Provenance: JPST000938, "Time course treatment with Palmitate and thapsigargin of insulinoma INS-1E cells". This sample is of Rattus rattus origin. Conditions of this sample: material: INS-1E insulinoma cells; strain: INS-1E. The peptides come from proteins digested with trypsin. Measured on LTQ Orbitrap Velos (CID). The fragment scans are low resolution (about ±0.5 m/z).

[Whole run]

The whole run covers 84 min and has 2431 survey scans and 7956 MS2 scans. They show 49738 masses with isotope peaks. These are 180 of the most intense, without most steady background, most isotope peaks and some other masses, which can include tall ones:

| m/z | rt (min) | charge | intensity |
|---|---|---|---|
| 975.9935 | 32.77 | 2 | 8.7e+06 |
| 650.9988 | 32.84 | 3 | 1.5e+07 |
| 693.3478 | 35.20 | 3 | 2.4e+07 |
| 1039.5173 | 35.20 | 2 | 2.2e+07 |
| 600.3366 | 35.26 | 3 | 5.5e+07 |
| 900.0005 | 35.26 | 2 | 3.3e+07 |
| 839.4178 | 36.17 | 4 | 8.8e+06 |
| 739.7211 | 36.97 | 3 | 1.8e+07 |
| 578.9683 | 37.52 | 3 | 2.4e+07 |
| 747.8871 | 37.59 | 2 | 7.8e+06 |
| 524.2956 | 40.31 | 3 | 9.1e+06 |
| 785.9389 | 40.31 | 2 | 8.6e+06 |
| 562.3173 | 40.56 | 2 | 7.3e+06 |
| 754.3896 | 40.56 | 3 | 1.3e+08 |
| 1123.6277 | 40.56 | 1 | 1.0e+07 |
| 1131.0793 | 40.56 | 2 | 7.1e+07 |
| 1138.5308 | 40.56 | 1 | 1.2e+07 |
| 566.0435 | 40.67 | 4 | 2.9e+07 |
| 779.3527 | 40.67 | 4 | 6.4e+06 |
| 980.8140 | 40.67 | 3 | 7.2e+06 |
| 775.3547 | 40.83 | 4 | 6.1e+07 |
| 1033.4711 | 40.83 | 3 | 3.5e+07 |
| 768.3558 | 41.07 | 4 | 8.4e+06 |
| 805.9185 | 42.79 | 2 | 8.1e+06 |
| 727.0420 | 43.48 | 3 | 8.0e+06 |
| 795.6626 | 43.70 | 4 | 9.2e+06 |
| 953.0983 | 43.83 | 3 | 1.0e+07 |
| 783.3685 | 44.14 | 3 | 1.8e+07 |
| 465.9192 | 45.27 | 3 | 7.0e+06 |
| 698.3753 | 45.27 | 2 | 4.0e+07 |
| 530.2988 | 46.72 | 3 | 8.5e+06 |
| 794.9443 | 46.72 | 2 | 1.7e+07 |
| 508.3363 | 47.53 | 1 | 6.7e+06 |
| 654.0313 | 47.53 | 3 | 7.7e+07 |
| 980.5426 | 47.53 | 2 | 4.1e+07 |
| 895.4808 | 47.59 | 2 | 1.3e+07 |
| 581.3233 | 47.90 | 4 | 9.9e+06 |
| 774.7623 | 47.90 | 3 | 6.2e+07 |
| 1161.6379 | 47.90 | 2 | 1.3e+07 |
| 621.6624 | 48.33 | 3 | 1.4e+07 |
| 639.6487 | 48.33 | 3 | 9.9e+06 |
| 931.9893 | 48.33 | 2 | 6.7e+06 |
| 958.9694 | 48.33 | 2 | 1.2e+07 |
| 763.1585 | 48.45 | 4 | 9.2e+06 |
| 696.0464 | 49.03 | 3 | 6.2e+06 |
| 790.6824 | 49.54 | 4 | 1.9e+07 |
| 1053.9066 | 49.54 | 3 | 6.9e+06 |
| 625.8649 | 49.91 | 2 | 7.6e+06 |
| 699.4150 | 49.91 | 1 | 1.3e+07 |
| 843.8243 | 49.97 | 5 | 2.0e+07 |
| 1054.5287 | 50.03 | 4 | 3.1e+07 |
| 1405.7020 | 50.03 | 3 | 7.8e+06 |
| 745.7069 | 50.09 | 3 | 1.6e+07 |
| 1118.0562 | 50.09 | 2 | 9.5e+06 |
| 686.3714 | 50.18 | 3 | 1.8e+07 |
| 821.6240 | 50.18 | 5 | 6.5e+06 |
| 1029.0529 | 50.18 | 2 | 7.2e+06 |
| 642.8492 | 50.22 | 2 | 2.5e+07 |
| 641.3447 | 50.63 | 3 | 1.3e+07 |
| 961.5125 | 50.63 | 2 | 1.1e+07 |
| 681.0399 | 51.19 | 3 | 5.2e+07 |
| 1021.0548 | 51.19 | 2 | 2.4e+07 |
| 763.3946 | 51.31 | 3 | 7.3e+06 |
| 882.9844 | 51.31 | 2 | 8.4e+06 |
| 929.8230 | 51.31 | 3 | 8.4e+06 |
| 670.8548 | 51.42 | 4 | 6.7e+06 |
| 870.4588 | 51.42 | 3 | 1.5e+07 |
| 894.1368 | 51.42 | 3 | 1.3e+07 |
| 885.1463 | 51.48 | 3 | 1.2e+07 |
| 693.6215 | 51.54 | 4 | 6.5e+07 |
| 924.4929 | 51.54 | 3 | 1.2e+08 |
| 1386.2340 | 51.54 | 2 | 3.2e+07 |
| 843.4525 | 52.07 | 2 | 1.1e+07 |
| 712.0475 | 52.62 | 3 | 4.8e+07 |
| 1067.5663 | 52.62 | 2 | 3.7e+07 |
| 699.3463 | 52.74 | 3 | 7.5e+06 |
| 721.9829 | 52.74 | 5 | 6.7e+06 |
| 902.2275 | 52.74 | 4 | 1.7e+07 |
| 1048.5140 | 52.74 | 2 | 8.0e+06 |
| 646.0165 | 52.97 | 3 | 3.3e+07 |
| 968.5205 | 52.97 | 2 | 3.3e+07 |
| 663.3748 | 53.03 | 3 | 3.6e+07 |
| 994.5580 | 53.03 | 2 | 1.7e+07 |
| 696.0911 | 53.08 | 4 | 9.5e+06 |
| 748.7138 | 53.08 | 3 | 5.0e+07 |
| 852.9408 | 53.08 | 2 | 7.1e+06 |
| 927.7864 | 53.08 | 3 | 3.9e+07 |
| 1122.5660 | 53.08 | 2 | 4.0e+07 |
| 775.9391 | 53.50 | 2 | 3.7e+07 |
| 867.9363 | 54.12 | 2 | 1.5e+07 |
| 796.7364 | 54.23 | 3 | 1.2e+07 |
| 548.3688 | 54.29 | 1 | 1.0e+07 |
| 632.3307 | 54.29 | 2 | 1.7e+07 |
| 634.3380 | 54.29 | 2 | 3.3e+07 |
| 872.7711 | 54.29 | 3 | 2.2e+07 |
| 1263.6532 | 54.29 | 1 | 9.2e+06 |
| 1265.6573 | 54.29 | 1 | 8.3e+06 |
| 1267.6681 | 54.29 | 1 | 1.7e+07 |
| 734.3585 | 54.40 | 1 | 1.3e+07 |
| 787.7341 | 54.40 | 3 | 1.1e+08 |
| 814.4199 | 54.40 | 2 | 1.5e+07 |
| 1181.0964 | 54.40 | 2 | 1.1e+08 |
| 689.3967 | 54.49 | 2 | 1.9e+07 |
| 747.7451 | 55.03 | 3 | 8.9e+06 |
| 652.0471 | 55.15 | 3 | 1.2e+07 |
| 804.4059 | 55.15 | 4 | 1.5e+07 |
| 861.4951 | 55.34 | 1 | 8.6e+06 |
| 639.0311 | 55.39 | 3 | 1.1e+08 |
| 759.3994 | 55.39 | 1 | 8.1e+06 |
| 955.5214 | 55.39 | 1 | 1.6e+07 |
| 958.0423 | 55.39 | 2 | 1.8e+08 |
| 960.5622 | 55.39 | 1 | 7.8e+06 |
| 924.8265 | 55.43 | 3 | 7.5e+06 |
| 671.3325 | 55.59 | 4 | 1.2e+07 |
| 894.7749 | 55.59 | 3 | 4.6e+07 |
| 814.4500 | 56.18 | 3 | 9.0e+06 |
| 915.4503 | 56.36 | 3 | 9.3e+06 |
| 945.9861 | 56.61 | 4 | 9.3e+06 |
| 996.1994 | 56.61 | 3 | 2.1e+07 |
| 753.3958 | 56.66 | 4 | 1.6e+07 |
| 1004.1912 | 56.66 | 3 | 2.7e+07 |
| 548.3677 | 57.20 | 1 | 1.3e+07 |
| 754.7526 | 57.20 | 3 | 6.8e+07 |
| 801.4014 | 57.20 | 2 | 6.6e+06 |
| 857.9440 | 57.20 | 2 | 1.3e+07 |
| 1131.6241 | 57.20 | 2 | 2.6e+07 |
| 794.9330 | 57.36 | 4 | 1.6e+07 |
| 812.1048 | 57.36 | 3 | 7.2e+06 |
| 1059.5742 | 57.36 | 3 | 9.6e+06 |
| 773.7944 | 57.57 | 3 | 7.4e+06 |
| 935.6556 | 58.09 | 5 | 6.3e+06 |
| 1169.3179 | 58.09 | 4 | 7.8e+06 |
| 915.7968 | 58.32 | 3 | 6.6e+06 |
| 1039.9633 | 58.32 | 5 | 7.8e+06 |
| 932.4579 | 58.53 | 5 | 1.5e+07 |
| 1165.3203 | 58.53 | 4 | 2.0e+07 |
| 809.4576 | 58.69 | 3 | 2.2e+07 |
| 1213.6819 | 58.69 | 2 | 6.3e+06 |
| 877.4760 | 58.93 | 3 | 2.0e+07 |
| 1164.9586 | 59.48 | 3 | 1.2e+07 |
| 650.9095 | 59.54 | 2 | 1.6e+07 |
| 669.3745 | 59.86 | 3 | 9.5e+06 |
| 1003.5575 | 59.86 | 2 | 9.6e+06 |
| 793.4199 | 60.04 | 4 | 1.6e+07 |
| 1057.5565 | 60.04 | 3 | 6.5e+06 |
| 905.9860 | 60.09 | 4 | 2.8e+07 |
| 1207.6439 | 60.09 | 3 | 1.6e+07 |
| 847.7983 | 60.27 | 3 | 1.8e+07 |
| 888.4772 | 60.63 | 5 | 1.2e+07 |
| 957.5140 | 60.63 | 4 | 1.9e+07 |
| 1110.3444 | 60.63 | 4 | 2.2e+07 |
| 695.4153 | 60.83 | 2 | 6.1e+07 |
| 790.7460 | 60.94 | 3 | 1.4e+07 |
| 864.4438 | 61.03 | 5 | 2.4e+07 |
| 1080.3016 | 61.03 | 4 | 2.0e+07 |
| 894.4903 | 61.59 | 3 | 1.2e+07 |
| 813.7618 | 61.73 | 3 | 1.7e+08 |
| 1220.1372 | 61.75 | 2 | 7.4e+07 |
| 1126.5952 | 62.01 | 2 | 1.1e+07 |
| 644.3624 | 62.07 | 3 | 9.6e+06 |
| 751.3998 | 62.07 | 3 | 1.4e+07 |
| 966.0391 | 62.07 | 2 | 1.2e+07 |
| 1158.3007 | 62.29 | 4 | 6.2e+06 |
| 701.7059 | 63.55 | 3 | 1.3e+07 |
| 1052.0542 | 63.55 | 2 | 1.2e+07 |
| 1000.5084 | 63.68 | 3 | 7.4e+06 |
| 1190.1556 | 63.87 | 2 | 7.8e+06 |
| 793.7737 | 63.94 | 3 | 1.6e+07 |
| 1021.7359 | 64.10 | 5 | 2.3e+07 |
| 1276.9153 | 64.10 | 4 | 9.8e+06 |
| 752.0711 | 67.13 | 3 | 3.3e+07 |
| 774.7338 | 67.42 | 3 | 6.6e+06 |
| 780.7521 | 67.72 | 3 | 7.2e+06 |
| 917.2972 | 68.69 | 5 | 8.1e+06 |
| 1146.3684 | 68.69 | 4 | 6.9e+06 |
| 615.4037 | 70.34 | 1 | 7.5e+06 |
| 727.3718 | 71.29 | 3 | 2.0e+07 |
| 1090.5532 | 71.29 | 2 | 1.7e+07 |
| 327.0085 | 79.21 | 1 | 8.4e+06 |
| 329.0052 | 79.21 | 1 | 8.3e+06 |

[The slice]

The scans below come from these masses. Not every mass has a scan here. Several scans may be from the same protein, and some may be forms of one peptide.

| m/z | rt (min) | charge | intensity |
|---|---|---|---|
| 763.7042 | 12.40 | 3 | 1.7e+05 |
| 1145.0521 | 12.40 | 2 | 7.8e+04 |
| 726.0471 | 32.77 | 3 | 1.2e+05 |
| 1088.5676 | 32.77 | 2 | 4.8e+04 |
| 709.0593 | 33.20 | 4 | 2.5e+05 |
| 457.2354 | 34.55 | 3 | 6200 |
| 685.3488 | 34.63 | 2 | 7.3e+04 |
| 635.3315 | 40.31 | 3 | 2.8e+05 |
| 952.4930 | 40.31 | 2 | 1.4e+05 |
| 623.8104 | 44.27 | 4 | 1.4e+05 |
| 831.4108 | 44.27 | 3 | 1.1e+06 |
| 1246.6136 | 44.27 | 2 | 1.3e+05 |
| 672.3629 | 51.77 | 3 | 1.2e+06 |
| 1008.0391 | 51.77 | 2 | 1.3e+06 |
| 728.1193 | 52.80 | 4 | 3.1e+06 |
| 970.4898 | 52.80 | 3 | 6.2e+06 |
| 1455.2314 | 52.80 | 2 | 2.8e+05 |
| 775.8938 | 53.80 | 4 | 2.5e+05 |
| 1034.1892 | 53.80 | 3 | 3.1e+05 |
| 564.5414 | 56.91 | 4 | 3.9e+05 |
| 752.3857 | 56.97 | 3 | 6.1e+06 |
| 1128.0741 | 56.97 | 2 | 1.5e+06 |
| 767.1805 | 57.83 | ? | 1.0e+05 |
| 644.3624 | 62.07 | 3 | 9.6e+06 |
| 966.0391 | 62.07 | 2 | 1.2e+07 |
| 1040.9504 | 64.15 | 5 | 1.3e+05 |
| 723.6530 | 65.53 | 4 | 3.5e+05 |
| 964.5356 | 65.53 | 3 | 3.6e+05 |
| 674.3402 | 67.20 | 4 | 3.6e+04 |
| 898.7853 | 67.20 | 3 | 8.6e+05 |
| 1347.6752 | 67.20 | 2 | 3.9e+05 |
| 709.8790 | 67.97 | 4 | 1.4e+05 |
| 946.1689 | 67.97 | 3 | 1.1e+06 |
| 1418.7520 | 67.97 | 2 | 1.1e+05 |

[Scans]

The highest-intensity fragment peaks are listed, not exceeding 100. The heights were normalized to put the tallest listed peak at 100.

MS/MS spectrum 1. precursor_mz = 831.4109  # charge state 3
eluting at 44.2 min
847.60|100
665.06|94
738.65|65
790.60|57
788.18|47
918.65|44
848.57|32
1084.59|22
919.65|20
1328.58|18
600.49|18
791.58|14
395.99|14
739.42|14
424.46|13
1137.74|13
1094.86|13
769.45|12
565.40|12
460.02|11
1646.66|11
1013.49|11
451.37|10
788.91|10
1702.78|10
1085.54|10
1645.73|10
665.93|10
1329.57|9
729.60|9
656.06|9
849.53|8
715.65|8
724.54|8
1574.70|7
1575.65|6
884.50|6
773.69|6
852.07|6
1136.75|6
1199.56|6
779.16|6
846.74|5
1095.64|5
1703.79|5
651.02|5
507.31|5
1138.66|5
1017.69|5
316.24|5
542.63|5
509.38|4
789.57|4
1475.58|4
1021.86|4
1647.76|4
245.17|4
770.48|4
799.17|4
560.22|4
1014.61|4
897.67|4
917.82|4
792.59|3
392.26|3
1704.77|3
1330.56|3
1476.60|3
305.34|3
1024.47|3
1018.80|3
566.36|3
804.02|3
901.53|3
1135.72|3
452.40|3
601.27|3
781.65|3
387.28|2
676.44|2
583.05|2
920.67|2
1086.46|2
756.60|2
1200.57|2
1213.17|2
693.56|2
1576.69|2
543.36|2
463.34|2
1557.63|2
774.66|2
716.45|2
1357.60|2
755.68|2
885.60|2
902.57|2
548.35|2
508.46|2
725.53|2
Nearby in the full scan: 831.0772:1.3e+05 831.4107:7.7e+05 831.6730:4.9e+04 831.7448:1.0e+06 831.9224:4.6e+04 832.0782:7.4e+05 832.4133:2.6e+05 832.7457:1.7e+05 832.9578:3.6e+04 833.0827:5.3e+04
Rank 1: (+304.21)-GM(+15.99)M(+15.99)IDEADEFVAGPQNK(+304.21) (confidence 99%)
Ion assignments: y4++ (395.99) | y5++ (424.46) | y1 (451.37) | y1 13C (452.40) | y6++ (460.02) | y2 (565.40) | y2 13C (566.36) | y8++ (583.05) | b8++ (600.49) | b9-H2O++ (656.06) | b9++ (665.06) | y3-NH3 (676.44) | y3 (693.56) | b10-H2O++ (729.60) | b10++ (738.65) | b4 (769.45) | b4 13C (770.48) | b11++ (788.18) | y4 (790.60) | y4 13C (791.58) | y5 (847.60) | y5 13C (848.57) | b13++ (852.07) | b5 (884.50) | b5 13C (885.60) | y6-NH3 (901.53) | y6-NH3 13C (902.57) | y6 (918.65) | y6 13C (919.65) | b6 (1013.49) | b6 13C (1014.61) | y7 (1017.69) | y7 13C (1018.80) | b7 (1084.59) | b7 13C (1085.54) | b8 (1199.56) | b8 13C (1200.57) | b9 (1328.58) | b9 13C (1329.57) | b10 (1475.58) | b10 13C (1476.60) | b11 (1574.70) | b11 13C (1575.65) | b12 (1645.73) | b12 13C (1646.66) | b13 (1702.78) | b13 13C (1703.79)

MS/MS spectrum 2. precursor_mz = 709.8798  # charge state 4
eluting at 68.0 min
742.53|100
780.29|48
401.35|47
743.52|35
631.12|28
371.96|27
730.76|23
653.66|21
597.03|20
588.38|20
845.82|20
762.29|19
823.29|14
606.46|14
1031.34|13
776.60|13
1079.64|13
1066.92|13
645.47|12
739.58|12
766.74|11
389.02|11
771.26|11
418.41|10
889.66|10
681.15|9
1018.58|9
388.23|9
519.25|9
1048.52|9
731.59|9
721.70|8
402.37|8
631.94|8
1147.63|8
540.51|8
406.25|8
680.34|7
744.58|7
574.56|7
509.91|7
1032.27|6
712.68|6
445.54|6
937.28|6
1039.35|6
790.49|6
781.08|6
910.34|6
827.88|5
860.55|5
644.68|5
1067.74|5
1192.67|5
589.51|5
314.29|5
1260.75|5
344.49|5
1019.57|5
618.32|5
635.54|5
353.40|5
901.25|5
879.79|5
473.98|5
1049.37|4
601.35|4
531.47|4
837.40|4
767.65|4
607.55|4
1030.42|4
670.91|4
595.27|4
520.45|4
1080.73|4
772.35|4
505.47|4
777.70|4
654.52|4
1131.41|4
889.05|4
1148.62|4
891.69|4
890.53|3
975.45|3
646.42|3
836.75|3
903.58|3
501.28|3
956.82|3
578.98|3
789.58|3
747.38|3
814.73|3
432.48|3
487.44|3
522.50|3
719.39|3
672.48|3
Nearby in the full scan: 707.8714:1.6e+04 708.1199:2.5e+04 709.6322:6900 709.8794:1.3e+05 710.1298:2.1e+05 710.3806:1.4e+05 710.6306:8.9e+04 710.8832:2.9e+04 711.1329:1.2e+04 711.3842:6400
Rank 1: (+304.21)-LSTVASTDILATVLEEM(+15.99)PPFPER (confidence 99%)
Ion assignments: y6++ (371.96) | b5++ (389.02) | y3 (401.35) | y3 13C (402.37) | b1 (418.41) | b2-H2O (487.44) | b2 (505.47) | b8++ (540.51) | b3-H2O (588.38) | b3-H2O 13C (589.51) | b9++ (597.03) | b3 (606.46) | b3 13C (607.55) | y10++ (631.12) | y5 (645.47) | y5 13C (646.42) | b10++ (653.66) | b12-H2O++ or y12++ (730.76) | b12++ (739.58) | y6 (742.53) | y6 13C (743.52) | y13++ (766.74) | b5 (776.60) | b5 13C (777.70) | b13-H2O++ (780.29) | y14++ (823.29) | b14++ (845.82) | y7 (889.66) | y7 13C (890.53) | y16++ (937.28) | y8 (1018.58) | y8 13C (1019.57) | y18++ (1031.34) | b17++ (1048.52) | y19++ (1066.92) | b8 (1079.64) | b8 13C (1080.73) | y9 (1147.63) | y9 13C (1148.62) | y10 (1260.75)

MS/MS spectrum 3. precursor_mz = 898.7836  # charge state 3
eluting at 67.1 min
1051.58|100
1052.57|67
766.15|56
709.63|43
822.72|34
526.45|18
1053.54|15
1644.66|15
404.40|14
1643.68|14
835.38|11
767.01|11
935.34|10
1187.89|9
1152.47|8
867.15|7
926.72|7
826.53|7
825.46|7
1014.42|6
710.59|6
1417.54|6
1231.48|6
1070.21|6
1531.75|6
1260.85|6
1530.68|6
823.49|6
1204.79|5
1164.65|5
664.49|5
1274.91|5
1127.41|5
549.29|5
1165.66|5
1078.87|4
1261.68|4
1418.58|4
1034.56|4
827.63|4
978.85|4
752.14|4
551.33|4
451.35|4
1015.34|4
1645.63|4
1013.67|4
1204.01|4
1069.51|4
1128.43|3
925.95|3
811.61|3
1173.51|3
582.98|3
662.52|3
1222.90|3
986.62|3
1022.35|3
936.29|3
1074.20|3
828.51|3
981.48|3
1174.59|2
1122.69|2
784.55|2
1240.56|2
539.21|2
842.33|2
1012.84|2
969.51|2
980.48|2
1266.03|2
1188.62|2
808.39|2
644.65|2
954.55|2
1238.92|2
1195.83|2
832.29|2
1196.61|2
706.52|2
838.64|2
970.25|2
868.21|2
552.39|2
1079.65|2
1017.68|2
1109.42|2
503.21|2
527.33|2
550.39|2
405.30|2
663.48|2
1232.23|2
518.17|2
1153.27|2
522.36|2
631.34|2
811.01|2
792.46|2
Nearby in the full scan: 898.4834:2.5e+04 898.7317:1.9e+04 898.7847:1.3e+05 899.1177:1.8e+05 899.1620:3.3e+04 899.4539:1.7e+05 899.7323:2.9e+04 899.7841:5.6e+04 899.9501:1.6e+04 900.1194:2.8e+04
Rank 1: (+304.21)-VFIM(+15.99)DSC(+57.02)DELIPEYLNFIR (confidence 99%)
Ion assignments: b1 (404.40) | b1 13C (405.30) | y8++ (526.45) | y4 (549.29) | y4 13C (550.39) | b2 (551.33) | b2 13C (552.39) | y9++ (582.98) | y5 (662.52) | b3 (664.49) | b9++ (709.63) | b10++ (766.15) | b4 (811.61) | b11++ (822.72) | y6 (825.46) | b13++ (935.34) | y7 (954.55) | b6 (1013.67) | y8-NH3 (1034.56) | y8 (1051.58) | y8 13C (1052.57) | y9 (1164.65) | y9 13C (1165.66) | b7 (1173.51) | b7 13C (1174.59) | b9 (1417.54) | b9 13C (1418.58) | b10 (1530.68) | b10 13C (1531.75) | b11 (1643.68) | b11 13C (1644.66)

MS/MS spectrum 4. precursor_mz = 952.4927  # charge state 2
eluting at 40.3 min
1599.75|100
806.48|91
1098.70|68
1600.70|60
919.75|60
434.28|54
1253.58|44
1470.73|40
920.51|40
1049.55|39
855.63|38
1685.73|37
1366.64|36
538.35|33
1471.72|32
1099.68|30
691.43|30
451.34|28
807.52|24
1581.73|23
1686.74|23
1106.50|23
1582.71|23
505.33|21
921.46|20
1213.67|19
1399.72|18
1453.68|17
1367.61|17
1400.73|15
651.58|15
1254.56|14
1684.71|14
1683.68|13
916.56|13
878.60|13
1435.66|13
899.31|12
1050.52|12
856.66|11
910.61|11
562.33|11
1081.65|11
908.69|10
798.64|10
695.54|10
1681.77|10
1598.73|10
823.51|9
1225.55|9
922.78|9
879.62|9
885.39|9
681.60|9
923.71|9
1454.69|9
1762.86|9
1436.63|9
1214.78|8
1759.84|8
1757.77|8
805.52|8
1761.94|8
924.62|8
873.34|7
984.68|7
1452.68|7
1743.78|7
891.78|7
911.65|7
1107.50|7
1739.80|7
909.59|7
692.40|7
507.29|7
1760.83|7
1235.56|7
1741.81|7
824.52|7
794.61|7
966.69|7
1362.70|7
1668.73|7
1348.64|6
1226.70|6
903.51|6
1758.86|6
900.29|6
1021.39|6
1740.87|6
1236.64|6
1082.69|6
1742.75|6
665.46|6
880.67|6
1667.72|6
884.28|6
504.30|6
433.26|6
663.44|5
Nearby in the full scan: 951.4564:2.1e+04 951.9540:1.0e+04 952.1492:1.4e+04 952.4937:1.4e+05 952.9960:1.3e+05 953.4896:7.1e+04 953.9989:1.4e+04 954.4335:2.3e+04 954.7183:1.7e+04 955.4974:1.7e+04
Rank 1: (+304.21)-EAGEDNEGFLSK(+304.21) (confidence 99%)
Ion assignments: y1-H2O (433.26) | b1 (434.28) | y1 (451.34) | b2 (505.33) | y2 (538.35) | b3 (562.33) | y3 (651.58) | a4 (663.44) | b4 (691.43) | b4 13C (692.40) | y4 (798.64) | b5 (806.48) | b5 13C (807.52) | y5 (855.63) | y5 13C (856.66) | b6-NH3 (903.51) | y6-H2O (966.69) | y6 (984.68) | b7 (1049.55) | b7 13C (1050.52) | y7-NH3 (1081.65) | y7-NH3 13C (1082.69) | y7 (1098.70) | y7 13C (1099.68) | b8 (1106.50) | b8 13C (1107.50) | y8 (1213.67) | y8 13C (1214.78) | a9 (1225.55) | b9-H2O (1235.56) | b9 (1253.58) | b9 13C (1254.56) | b10-H2O (1348.64) | b10 (1366.64) | b10 13C (1367.61) | y10 (1399.72) | y10 13C (1400.73) | b11-H2O (1435.66) | b11-H2O 13C (1436.63) | y11-H2O (1452.68) | b11 (1453.68) | b11 13C (1454.69) | y11 (1470.73) | y11 13C (1471.72)

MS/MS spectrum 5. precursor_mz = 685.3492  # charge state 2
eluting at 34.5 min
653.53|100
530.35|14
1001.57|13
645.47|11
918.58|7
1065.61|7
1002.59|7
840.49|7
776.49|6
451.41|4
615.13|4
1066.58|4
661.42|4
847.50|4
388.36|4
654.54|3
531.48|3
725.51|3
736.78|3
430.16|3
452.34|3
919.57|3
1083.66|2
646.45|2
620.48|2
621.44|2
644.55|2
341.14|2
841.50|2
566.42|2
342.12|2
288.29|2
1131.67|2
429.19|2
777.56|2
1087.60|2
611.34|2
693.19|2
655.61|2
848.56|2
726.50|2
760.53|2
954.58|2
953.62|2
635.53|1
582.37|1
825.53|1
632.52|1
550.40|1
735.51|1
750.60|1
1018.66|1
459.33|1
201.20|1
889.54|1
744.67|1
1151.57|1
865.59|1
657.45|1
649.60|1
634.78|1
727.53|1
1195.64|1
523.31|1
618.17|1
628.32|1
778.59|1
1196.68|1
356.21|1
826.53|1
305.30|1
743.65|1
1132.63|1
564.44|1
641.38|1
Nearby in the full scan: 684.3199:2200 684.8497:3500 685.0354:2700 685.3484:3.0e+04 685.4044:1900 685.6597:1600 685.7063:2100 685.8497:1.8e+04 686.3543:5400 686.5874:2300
Rank 1: (+304.21)-M(+15.99)ASDDLLER (confidence 99%)
Ion assignments: b1 (452.34) | y4 (530.35) | y4 13C (531.48) | y5 (645.47) | y5 13C (646.45) | b4 (725.51) | b4 13C (726.50) | b5 (840.49) | b5 13C (841.50) | y7 (847.50) | y7 13C (848.56) | y8 (918.58) | y8 13C (919.57) | b7 (1066.58)

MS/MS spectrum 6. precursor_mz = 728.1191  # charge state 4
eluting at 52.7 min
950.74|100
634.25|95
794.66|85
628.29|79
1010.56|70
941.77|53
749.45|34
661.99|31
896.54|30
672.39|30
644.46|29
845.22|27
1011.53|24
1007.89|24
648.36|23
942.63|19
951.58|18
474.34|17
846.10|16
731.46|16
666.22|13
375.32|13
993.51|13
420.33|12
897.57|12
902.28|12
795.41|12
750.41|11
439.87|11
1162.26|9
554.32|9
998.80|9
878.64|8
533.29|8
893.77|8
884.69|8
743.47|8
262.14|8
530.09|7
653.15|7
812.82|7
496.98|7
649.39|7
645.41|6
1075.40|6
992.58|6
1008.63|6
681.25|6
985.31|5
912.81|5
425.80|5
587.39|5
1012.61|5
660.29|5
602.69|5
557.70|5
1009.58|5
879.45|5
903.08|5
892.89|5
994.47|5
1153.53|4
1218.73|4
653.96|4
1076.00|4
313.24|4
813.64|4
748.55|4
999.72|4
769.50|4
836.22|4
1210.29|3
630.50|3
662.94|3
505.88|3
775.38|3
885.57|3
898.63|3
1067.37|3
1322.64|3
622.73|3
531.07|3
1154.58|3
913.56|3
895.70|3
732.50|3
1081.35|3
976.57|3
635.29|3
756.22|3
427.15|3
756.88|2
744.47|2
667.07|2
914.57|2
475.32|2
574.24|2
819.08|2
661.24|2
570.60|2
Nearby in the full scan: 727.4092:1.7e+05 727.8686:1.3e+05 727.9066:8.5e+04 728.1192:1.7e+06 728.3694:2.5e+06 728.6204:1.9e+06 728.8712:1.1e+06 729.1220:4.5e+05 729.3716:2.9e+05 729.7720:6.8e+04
Rank 1: (+304.21)-DLDTFNPNTPEW(+31.99)REDVGLVVTR (confidence 85%)
Ion assignments: y3 (375.32) | b1 (420.33) | y4 (474.34) | y4 13C (475.32) | b2 (533.29) | b7++ (554.32) | y5 (587.39) | y16+++ (634.25) | y6 (644.46) | y6 13C (645.41) | b3 (648.36) | b3 13C (649.39) | b9++ (661.99) | y17+++ or y11-H2O++ (672.39) | b4-H2O (731.46) | b4-H2O 13C (732.50) | y7 (743.47) | y7 13C (744.47) | b4 (749.45) | b4 13C (750.41) | y13++ (794.66) | y14++ (845.22) | b5 (896.54) | b5 13C (897.57) | y15++ (902.28) | y16-H2O++ (941.77) | y16++ (950.74) | b6-H2O (992.58) | b6-NH3 (993.51) | b6-NH3 13C (994.47) | y17++ (1007.89) | b6 (1010.56) | b6 13C (1011.53) | b17++ (1162.26) | b18++ (1218.73) | b9 (1322.64)

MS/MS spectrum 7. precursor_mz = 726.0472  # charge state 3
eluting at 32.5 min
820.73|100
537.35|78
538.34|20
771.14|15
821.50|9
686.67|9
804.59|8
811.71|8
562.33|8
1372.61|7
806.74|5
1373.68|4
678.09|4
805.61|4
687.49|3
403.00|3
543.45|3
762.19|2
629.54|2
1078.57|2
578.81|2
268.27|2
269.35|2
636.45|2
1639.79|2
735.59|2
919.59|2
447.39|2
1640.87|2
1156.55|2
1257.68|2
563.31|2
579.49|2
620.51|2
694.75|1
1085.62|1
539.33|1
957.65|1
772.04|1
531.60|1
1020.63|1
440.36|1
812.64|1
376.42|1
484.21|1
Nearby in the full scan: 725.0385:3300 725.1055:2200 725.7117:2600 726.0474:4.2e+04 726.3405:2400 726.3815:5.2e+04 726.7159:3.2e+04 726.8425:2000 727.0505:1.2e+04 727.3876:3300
Rank 1: (+304.21)-AADPGPGSGAATDPAVPPPAR (confidence 99%)
Ion assignments: y8++ (403.00) | y5 (537.35) | y5 13C (538.34) | b10++ (543.45) | b3 (562.33) | b3 13C (563.31) | b11++ (578.81) | b12++ (629.54) | y6 (636.45) | b13-H2O++ (678.09) | b13++ (686.67) | b15-H2O++ (762.19) | b15++ (771.14) | y8 (804.59) | y8 13C (805.61) | b16-H2O++ (811.71) | b16++ (820.73) | y10 (1020.63) | b10 (1085.62) | b11 (1156.55) | b12 (1257.68) | b13 (1372.61) | b13 13C (1373.68) | b16 (1639.79) | b16 13C (1640.87)

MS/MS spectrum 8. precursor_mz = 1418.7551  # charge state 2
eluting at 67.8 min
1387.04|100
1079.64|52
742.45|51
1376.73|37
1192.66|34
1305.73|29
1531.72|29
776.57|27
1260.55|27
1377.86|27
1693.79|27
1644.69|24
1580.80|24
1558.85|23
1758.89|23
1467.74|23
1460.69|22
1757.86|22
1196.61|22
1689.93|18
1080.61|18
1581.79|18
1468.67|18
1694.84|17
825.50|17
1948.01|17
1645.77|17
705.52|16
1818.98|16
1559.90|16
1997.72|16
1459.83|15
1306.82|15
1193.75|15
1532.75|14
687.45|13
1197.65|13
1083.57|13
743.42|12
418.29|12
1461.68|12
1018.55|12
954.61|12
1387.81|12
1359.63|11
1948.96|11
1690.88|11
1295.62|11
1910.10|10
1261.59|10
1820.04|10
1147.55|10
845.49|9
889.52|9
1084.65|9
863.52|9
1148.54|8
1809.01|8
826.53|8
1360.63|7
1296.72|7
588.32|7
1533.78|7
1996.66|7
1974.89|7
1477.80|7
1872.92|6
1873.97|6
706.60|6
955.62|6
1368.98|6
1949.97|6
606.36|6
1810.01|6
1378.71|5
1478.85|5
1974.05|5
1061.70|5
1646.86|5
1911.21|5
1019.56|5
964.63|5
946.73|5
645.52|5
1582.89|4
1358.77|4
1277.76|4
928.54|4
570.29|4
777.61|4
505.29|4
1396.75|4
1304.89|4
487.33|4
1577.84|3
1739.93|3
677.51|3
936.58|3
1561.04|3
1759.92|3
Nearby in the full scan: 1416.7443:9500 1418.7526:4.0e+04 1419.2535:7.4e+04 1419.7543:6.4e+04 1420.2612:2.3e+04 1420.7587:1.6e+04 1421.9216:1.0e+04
The same neutral mass as scan 2, in a different charge state and at about the same time. The peaks in common include scan 2's b3, b5, b8, y6, y7, y8, y9 and y10.
Rank 1: (+304.21)-LSTVASTDILATVLEEM(+15.99)PPFPER (confidence 99%)
Ion assignments: b1 (418.29) | b2-H2O (487.33) | b2 (505.29) | b3-H2O (588.32) | b3 (606.36) | a4 (677.51) | b4-H2O (687.45) | b4 (705.52) | b4 13C (706.60) | y6 (742.45) | y6 13C (743.42) | b5 (776.57) | b5 13C (777.61) | b6-H2O (845.49) | b6 (863.52) | y7 (889.52) | a7 (936.58) | b7 (964.63) | y8 (1018.55) | y8 13C (1019.56) | b8-H2O (1061.70) | b8 (1079.64) | b8 13C (1080.61) | y9 (1147.55) | y9 13C (1148.54) | b9 (1192.66) | b9 13C (1193.75) | y10 (1260.55) | y10 13C (1261.59) | a10 (1277.76) | b10 (1305.73) | b10 13C (1306.82) | b11-H2O (1358.77) | y11 (1359.63) | y11 13C (1360.63) | b11 (1376.73) | b11 13C (1377.86) | b12-H2O (1459.83) | y12 (1460.69) | y12 13C (1461.68) | b12 (1477.80) | b12 13C (1478.85) | y13 (1531.72) | y13 13C (1532.75) | b13-H2O (1558.85) | b13-H2O 13C (1559.90) | y14 (1644.69) | y14 13C (1645.77) | b14 (1689.93) | b14 13C (1690.88) | y15-H2O (1739.93) | y15 (1757.86) | y15 13C (1758.89) | b15 (1818.98) | b15 13C (1820.04) | y16 (1872.92) | y16 13C (1873.97) | b16 (1948.01) | b16 13C (1948.96) | y17 (1974.05) | y17 13C (1974.89)

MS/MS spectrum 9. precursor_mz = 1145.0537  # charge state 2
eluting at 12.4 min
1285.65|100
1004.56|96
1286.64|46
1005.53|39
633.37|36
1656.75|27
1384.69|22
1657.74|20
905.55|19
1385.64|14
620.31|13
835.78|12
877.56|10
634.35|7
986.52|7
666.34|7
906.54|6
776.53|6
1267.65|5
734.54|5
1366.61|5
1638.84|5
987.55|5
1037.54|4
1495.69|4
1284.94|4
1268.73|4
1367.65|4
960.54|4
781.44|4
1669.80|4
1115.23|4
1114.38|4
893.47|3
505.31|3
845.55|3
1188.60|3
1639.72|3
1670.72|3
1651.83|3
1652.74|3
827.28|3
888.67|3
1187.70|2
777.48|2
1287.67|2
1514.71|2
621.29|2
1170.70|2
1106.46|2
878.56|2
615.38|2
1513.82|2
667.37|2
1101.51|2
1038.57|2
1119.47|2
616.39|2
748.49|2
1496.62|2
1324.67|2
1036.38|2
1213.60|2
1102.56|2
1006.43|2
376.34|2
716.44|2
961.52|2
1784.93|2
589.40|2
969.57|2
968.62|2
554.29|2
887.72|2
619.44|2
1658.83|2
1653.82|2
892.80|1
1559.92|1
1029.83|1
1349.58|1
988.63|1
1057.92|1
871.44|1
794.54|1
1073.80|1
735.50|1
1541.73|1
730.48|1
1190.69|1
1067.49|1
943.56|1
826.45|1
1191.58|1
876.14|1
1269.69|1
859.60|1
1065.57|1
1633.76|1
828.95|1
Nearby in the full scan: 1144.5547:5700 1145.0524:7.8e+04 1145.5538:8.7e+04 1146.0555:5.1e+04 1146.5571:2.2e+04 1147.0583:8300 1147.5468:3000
Rank 1: (+304.21)-AEDREPPADGAQDATGTQR (confidence 99%)
Ion assignments: b2 (505.31) | y6-H2O (615.38) | b3 (620.31) | b3 13C (621.29) | y6 (633.37) | y6 13C (634.35) | b4 (776.53) | b4 13C (777.48) | y16++ (835.78) | a5 (877.56) | b5 (905.55) | b5 13C (906.54) | y10-H2O (986.52) | y10 (1004.56) | y10 13C (1005.53) | b8 (1170.70) | b9-H2O (1267.65) | b9 (1285.65) | b9 13C (1286.64) | y14-H2O (1366.61) | y14 (1384.69) | y14 13C (1385.64) | y15-H2O (1495.69) | y15-H2O 13C (1496.62) | b13-H2O (1638.84) | y16-H2O (1651.83) | b13 (1656.75) | b13 13C (1657.74) | y16 (1669.80) | y16 13C (1670.72)

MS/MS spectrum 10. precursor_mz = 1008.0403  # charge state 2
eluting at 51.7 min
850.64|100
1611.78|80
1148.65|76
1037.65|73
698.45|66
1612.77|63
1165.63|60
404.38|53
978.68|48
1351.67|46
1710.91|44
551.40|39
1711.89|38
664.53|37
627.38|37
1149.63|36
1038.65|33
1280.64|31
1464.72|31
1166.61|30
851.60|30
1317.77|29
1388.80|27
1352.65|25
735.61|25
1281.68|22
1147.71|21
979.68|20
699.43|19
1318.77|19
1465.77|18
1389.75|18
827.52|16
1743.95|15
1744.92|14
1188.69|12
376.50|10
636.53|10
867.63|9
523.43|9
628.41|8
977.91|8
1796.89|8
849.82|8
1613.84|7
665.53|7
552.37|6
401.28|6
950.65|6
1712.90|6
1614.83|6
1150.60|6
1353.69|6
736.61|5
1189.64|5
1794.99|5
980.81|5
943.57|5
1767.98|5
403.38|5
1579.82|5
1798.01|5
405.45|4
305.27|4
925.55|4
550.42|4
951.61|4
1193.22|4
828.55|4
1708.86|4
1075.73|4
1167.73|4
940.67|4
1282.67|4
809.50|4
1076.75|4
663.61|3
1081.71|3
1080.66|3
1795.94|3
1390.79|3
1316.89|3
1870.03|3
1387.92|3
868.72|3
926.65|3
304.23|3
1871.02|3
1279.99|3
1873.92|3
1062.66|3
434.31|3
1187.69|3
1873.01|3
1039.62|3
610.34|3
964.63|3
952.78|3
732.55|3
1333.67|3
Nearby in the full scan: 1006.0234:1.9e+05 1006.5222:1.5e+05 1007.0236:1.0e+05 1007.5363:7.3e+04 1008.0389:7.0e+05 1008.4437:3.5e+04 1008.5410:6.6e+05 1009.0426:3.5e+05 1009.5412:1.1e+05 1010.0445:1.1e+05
Rank 1: (+304.21)-VFLADQPIEAPEEPR (confidence 99%)
Ion assignments: y3 (401.28) | b1 (404.38) | b1 13C (405.45) | a2 (523.43) | b2 (551.40) | b2 13C (552.37) | y5-NH3 (610.34) | y5 (627.38) | y5 13C (628.41) | a3 (636.53) | b3 (664.53) | b3 13C (665.53) | y6 (698.45) | y6 13C (699.43) | b4 (735.61) | b4 13C (736.61) | y7-H2O (809.50) | y7 (827.52) | y7 13C (828.55) | b5 (850.64) | b5 13C (851.60) | y8 (940.67) | a6 (950.65) | b6 (978.68) | b6 13C (979.68) | y9 (1037.65) | y9 13C (1038.65) | b7 (1075.73) | y10-H2O (1147.71) | y10-NH3 (1148.65) | y10-NH3 13C (1149.63) | y10 (1165.63) | y10 13C (1166.61) | b8 (1188.69) | b8 13C (1189.64) | y11 (1280.64) | y11 13C (1281.68) | b9 (1317.77) | b9 13C (1318.77) | y12-H2O (1333.67) | y12 (1351.67) | y12 13C (1352.65) | b10 (1388.80) | b10 13C (1389.75) | y13 (1464.72) | y13 13C (1465.77) | y14 (1611.78) | y14 13C (1612.77) | b13 (1743.95) | b13 13C (1744.92)

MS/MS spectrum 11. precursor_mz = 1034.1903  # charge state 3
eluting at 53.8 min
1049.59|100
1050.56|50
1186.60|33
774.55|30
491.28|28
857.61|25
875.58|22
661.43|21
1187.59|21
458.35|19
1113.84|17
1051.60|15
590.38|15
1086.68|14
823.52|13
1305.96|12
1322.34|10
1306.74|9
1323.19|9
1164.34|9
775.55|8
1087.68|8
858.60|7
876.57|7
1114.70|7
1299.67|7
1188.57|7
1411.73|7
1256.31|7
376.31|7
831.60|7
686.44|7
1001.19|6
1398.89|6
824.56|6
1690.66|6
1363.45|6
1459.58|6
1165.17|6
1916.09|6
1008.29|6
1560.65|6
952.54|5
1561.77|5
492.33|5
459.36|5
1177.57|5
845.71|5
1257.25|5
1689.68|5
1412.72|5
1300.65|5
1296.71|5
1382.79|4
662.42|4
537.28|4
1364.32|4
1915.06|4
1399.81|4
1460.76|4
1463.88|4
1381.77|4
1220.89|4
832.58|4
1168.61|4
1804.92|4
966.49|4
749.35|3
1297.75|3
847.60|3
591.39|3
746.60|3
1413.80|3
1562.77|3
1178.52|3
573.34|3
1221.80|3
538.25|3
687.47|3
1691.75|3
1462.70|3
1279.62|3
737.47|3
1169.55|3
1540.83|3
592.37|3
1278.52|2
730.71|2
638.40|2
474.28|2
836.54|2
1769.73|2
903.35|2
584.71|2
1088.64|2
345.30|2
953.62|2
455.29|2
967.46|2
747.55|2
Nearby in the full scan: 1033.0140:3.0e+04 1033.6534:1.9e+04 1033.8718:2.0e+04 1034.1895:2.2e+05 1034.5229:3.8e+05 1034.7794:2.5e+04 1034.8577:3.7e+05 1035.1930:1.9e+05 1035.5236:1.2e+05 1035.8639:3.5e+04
Rank 1: (+304.21)-ADVALTPNPLDETC(+57.02)IHPESYDIAVR (confidence 99%)
Ion assignments: y3 (345.30) | b1 (376.31) | y4 (458.35) | y4 13C (459.36) | b2 (491.28) | b2 13C (492.33) | y5 (573.34) | b3 (590.38) | b3 13C (591.39) | b4 (661.43) | b4 13C (662.42) | b5 (774.55) | b5 13C (775.55) | y7 (823.52) | y7 13C (824.56) | a6 (847.60) | b6-H2O (857.61) | b6-H2O 13C (858.60) | b6 (875.58) | b6 13C (876.57) | y8 (952.54) | y8 13C (953.62) | y9 (1049.59) | y9 13C (1050.56) | b8 (1086.68) | b8 13C (1087.68) | y19++ (1113.84) | y20++ (1164.34) | y10-H2O (1168.61) | y10-H2O 13C (1169.55) | y10 (1186.60) | y10 13C (1187.59) | y21++ (1220.89) | y11 (1299.67) | y11 13C (1300.65) | y23++ (1305.96) | b21++ (1322.34) | y24++ (1363.45) | b11 (1411.73) | b11 13C (1412.72) | b24++ (1463.88) | b12 (1540.83) | y15 (1804.92) | b15 (1915.06) | b15 13C (1916.09)

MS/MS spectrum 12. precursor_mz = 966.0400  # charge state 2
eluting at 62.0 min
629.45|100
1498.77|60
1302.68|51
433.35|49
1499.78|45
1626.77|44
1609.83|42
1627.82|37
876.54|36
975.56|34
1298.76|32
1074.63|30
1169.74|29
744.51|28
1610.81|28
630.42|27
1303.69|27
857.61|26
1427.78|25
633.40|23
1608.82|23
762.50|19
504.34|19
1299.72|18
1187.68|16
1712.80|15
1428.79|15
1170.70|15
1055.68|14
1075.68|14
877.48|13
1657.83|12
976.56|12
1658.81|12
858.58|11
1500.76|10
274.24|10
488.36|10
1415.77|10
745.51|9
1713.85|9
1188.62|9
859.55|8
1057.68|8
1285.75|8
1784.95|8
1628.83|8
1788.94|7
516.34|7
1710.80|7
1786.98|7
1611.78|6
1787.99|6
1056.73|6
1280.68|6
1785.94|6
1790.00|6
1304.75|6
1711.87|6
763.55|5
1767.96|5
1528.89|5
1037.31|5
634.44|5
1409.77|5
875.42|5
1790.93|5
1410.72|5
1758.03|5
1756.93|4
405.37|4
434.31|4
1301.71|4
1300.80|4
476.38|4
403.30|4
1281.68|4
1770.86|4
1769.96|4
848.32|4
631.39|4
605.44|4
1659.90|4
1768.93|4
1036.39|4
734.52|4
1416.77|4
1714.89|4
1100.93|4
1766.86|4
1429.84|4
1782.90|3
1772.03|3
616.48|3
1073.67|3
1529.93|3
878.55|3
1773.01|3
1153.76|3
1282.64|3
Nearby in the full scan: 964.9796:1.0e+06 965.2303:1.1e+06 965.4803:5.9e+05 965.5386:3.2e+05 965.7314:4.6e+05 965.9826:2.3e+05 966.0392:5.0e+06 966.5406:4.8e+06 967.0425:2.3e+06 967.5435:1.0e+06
Rank 1: (+304.21)-QAEENVVIDILEVR (confidence 99%)
Ion assignments: y2 (274.24) | y3 (403.30) | a1 (405.37) | b1 (433.35) | b1 13C (434.31) | a2 (476.38) | b2 (504.34) | y4 (516.34) | a3 (605.44) | b3-NH3 (616.48) | y5 (629.45) | y5 13C (630.42) | b3 (633.40) | b3 13C (634.44) | a4 (734.52) | y6 (744.51) | b4 (762.50) | b4 13C (763.55) | y7 (857.61) | y7 13C (858.58) | b5 (876.54) | b5 13C (877.48) | b6 (975.56) | b6 13C (976.56) | y9 (1055.68) | b7-NH3 (1057.68) | b7 (1074.63) | b7 13C (1075.68) | y10 (1169.74) | b8 (1187.68) | b8 13C (1188.62) | y11-H2O (1280.68) | b9-NH3 (1285.75) | y11 (1298.76) | y11 13C (1299.72) | b9 (1302.68) | b9 13C (1303.69) | y12-H2O (1409.77) | b10 (1415.77) | b10 13C (1416.77) | y12 (1427.78) | y12 13C (1428.79) | y13 (1498.77) | y13 13C (1499.78) | b11 (1528.89) | b11 13C (1529.93) | b12 (1657.83) | b12 13C (1658.81) | b13 (1756.93) | b13 13C (1758.03)

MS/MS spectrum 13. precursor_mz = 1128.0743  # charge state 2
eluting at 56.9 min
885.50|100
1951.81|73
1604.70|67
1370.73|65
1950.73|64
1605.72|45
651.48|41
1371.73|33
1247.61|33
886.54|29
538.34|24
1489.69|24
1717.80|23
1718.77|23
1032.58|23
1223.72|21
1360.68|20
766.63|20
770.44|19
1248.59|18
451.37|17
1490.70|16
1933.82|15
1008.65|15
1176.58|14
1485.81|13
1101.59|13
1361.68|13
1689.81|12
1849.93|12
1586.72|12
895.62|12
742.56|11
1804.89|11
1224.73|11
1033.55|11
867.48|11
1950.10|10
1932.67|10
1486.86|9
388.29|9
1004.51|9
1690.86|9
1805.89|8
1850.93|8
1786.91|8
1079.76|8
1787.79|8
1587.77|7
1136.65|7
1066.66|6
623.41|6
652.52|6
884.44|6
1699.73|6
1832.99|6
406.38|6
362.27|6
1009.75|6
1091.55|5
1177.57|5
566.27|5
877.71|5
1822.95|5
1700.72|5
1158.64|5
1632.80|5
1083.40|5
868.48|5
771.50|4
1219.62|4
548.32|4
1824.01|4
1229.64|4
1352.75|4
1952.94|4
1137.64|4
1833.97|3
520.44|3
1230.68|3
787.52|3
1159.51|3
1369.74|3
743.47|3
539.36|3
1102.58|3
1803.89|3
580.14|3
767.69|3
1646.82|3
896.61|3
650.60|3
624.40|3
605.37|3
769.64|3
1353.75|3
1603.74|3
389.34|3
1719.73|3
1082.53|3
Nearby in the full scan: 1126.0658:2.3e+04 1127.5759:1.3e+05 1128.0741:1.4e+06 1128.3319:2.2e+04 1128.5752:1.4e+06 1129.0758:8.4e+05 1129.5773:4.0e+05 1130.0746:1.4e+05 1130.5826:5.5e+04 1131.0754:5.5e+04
Rank 1: (+304.21)-TC(+57.02)GFDFSGALEDISK(+304.21) (confidence 99%)
Ion assignments: b1 (406.38) | y1 (451.37) | y2-H2O (520.44) | y2 or a2 (538.34) | b2-H2O (548.32) | b2 (566.27) | b3-H2O (605.37) | b3 (623.41) | b3 13C (624.40) | y3 (651.48) | y3 13C (652.52) | a4 (742.56) | y4 (766.63) | y4 13C (767.69) | b4 (770.44) | b4 13C (771.50) | b5-H2O (867.48) | b5-H2O 13C (868.48) | b5 (885.50) | b5 13C (886.54) | y5 (895.62) | y5 13C (896.61) | a6 (1004.51) | y6 (1008.65) | y6 13C (1009.75) | b6 (1032.58) | b6 13C (1033.55) | y7 (1079.76) | a7 (1091.55) | b7-H2O (1101.59) | b7-H2O 13C (1102.58) | y8 (1136.65) | y8 13C (1137.64) | b8-H2O (1158.64) | b8-H2O 13C (1159.51) | b8 (1176.58) | b8 13C (1177.57) | a9 (1219.62) | y9 (1223.72) | y9 13C (1224.73) | b9-H2O (1229.64) | b9-H2O 13C (1230.68) | b9 (1247.61) | b9 13C (1248.59) | y10-H2O (1352.75) | b10 (1360.68) | b10 13C (1361.68) | y10 (1370.73) | y10 13C (1371.73) | y11 (1485.81) | y11 13C (1486.86) | b11 (1489.69) | b11 13C (1490.70) | b12-H2O (1586.72) | b12 (1604.70) | b12 13C (1605.72) | y12 (1632.80) | y13 (1689.81) | y13 13C (1690.86) | b13 (1717.80) | b13 13C (1718.77) | b14-H2O (1786.91) | b14-H2O 13C (1787.79) | b14 (1804.89) | b14 13C (1805.89) | y14-NH3 (1832.99) | y14-NH3 13C (1833.97) | y14 (1849.93) | y14 13C (1850.93)

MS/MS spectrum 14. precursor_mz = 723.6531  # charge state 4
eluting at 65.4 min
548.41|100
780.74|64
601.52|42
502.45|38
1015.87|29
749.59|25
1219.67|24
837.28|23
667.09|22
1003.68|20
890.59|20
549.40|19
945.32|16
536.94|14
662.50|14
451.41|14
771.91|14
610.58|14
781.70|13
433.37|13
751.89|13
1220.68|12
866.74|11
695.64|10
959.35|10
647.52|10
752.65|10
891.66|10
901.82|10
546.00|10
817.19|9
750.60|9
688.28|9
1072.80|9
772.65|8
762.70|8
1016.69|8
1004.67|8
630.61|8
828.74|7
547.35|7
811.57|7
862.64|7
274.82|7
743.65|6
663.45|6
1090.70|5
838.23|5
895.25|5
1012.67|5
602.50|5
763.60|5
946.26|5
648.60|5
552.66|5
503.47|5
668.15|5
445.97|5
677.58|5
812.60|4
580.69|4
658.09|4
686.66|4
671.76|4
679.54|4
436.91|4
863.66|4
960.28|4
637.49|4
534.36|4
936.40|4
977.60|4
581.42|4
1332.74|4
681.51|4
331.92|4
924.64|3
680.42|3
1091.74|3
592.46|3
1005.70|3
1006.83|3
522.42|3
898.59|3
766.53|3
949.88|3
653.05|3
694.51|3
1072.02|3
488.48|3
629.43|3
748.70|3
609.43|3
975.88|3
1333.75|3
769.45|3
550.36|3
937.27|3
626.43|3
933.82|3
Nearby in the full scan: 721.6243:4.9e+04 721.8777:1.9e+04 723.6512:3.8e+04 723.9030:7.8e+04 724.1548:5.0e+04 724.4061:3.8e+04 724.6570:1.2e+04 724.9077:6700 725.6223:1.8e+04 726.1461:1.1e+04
Rank 1: (+304.21)-QTLDQLSEIGQDVGQLLSNPK(+304.21) (confidence 99%)
Ion assignments: b1 (433.37) | y1 (451.41) | b6++ (502.45) | b2 (534.36) | b7++ (546.00) | y2 (548.41) | y2 13C (549.40) | b8++ (610.58) | b3-H2O (629.43) | b3 (647.52) | b3 13C (648.60) | y3 (662.50) | y3 13C (663.45) | b9++ (667.09) | y10++ (688.28) | b10++ (695.64) | y4 (749.59) | y4 13C (750.60) | y11++ (751.89) | y12++ (780.74) | b12++ (817.19) | y13++ (837.28) | y5 (862.64) | y5 13C (863.66) | b13++ (866.74) | b5 (890.59) | b5 13C (891.66) | y14++ (901.82) | y15++ (945.32) | b15++ (959.35) | b6 (1003.68) | b6 13C (1004.67) | b16++ (1015.87) | b7 (1090.70) | b7 13C (1091.74) | b8 (1219.67) | b8 13C (1220.68) | b9 (1332.74) | b9 13C (1333.75)

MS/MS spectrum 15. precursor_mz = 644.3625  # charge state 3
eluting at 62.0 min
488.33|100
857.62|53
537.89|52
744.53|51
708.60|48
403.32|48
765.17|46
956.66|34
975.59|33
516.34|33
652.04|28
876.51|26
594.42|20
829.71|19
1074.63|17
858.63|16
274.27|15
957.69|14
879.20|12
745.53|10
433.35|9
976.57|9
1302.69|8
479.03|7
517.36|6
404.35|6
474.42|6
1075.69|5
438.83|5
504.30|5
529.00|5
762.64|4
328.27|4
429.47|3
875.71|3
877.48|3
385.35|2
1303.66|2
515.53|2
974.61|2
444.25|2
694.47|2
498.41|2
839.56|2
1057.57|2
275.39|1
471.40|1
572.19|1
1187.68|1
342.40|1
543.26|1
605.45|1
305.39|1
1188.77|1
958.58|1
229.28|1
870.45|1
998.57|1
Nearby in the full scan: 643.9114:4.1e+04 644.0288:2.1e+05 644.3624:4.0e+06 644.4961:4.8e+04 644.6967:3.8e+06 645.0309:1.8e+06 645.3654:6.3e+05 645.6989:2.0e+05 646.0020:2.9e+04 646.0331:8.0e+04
Same neutral mass as scan 12, in a different charge state and at about the same time. Recurring here: that scan's b6, b7, b9, y2, y3, y4, y6 and y7.
Rank 1: (+304.21)-QAEENVVIDILEVR (confidence 99%)
Ion assignments: y2 (274.27) | y3-H2O (385.35) | y3 (403.32) | y3 13C (404.35) | y7++ (429.47) | b1 (433.35) | b5++ (438.83) | y8++ (479.03) | b6++ (488.33) | b2 (504.30) | y4 (516.34) | y4 13C (517.36) | b7++ (537.89) | b8++ (594.42) | b9++ (652.04) | b10++ (708.60) | y6 (744.53) | y6 13C (745.53) | b4 (762.64) | b11++ (765.17) | b12++ (829.71) | y7 (857.62) | y7 13C (858.63) | b5 (876.51) | b5 13C (877.48) | b13++ (879.20) | y8 (956.66) | y8 13C (957.69) | b6 (975.59) | b6 13C (976.57) | b7 (1074.63) | b7 13C (1075.69) | b9 (1302.69) | b9 13C (1303.66)

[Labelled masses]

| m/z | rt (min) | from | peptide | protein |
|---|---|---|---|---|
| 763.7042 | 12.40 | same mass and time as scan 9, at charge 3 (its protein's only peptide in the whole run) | (+304.21)-AEDREPPADGAQDATGTQR | Usp8 (rests on one peptide) |
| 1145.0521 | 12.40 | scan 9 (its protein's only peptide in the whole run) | (+304.21)-AEDREPPADGAQDATGTQR | Usp8 (rests on one peptide) |
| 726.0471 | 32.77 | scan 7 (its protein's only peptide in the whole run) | (+304.21)-AADPGPGSGAATDPAVPPPAR | Ppp1r12c (rests on one peptide) |
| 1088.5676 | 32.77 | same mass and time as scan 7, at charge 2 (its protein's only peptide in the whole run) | (+304.21)-AADPGPGSGAATDPAVPPPAR | Ppp1r12c (rests on one peptide) |
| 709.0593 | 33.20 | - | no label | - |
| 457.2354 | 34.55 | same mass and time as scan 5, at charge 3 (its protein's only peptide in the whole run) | (+304.21)-M(+15.99)ASDDLLER | Ripk1 (rests on one peptide) |
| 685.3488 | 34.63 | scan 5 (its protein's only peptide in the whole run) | (+304.21)-M(+15.99)ASDDLLER | Ripk1 (rests on one peptide) |
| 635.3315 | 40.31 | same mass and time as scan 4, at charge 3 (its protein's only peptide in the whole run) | (+304.21)-EAGEDNEGFLSK(+304.21) | Dnaja3 (rests on one peptide) |
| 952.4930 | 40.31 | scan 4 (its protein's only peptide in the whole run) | (+304.21)-EAGEDNEGFLSK(+304.21) | Dnaja3 (rests on one peptide) |
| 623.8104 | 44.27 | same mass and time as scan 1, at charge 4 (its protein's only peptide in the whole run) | (+304.21)-GM(+15.99)M(+15.99)IDEADEFVAGPQNK(+304.21) | Ints6 (rests on one peptide) |
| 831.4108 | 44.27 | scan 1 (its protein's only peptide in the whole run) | (+304.21)-GM(+15.99)M(+15.99)IDEADEFVAGPQNK(+304.21) | Ints6 (rests on one peptide) |
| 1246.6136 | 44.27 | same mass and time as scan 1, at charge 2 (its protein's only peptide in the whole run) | (+304.21)-GM(+15.99)M(+15.99)IDEADEFVAGPQNK(+304.21) | Ints6 (rests on one peptide) |
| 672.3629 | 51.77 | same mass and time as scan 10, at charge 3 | (+304.21)-VFLADQPIEAPEEPR | Utrn |
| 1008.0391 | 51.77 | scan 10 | (+304.21)-VFLADQPIEAPEEPR | Utrn |
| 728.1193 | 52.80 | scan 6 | (+304.21)-DLDTFNPNTPEW(+31.99)REDVGLVVTR | Sorcs2 |
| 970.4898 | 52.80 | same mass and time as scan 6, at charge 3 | (+304.21)-DLDTFNPNTPEW(+31.99)REDVGLVVTR | Sorcs2 |
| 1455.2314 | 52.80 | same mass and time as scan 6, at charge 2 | (+304.21)-DLDTFNPNTPEW(+31.99)REDVGLVVTR | Sorcs2 |
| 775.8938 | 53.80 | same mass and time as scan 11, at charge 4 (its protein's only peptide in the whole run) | (+304.21)-ADVALTPNPLDETC(+57.02)IHPESYDIAVR | Srbd1 (rests on one peptide) |
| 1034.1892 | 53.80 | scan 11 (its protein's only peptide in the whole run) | (+304.21)-ADVALTPNPLDETC(+57.02)IHPESYDIAVR | Srbd1 (rests on one peptide) |
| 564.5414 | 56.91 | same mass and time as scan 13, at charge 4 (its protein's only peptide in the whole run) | (+304.21)-TC(+57.02)GFDFSGALEDISK(+304.21) | Got2 (rests on one peptide) |
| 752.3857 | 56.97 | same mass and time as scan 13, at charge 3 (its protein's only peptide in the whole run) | (+304.21)-TC(+57.02)GFDFSGALEDISK(+304.21) | Got2 (rests on one peptide) |
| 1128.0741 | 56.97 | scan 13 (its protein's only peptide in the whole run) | (+304.21)-TC(+57.02)GFDFSGALEDISK(+304.21) | Got2 (rests on one peptide) |
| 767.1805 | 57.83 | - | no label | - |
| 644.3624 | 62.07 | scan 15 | (+304.21)-QAEENVVIDILEVR | Sorcs2 |
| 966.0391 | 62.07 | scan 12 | (+304.21)-QAEENVVIDILEVR | Sorcs2 |
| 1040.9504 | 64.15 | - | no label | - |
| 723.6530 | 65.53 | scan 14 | (+304.21)-QTLDQLSEIGQDVGQLLSNPK(+304.21) | Utrn |
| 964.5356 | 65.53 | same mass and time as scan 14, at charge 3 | (+304.21)-QTLDQLSEIGQDVGQLLSNPK(+304.21) | Utrn |
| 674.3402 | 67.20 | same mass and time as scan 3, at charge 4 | (+304.21)-VFIM(+15.99)DSC(+57.02)DELIPEYLNFIR | Hsp90ab1 |
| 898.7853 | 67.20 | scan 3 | (+304.21)-VFIM(+15.99)DSC(+57.02)DELIPEYLNFIR | Hsp90ab1 |
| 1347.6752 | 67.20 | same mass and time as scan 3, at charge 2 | (+304.21)-VFIM(+15.99)DSC(+57.02)DELIPEYLNFIR | Hsp90ab1 |
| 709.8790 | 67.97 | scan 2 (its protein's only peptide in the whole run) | (+304.21)-LSTVASTDILATVLEEM(+15.99)PPFPER | Ap2a2 (rests on one peptide) |
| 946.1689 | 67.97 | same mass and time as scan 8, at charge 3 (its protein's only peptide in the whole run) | (+304.21)-LSTVASTDILATVLEEM(+15.99)PPFPER | Ap2a2 (rests on one peptide) |
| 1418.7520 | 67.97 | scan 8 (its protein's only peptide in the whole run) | (+304.21)-LSTVASTDILATVLEEM(+15.99)PPFPER | Ap2a2 (rests on one peptide) |

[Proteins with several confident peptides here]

- Scans 6, 12 and 15: 2 peptides of Sortilin-related VPS10 domain containing receptor 2 (Sorcs2, D3ZW09, Rattus norvegicus). These scans cover residues 441-454 and 974-995 of its 1164 residues.
- Scans 10 and 14: 2 peptides of Utrophin (Utrn, G3V7L1, Rattus norvegicus). These scans cover residues 585-605 and 2612-2626 of its 3419 residues.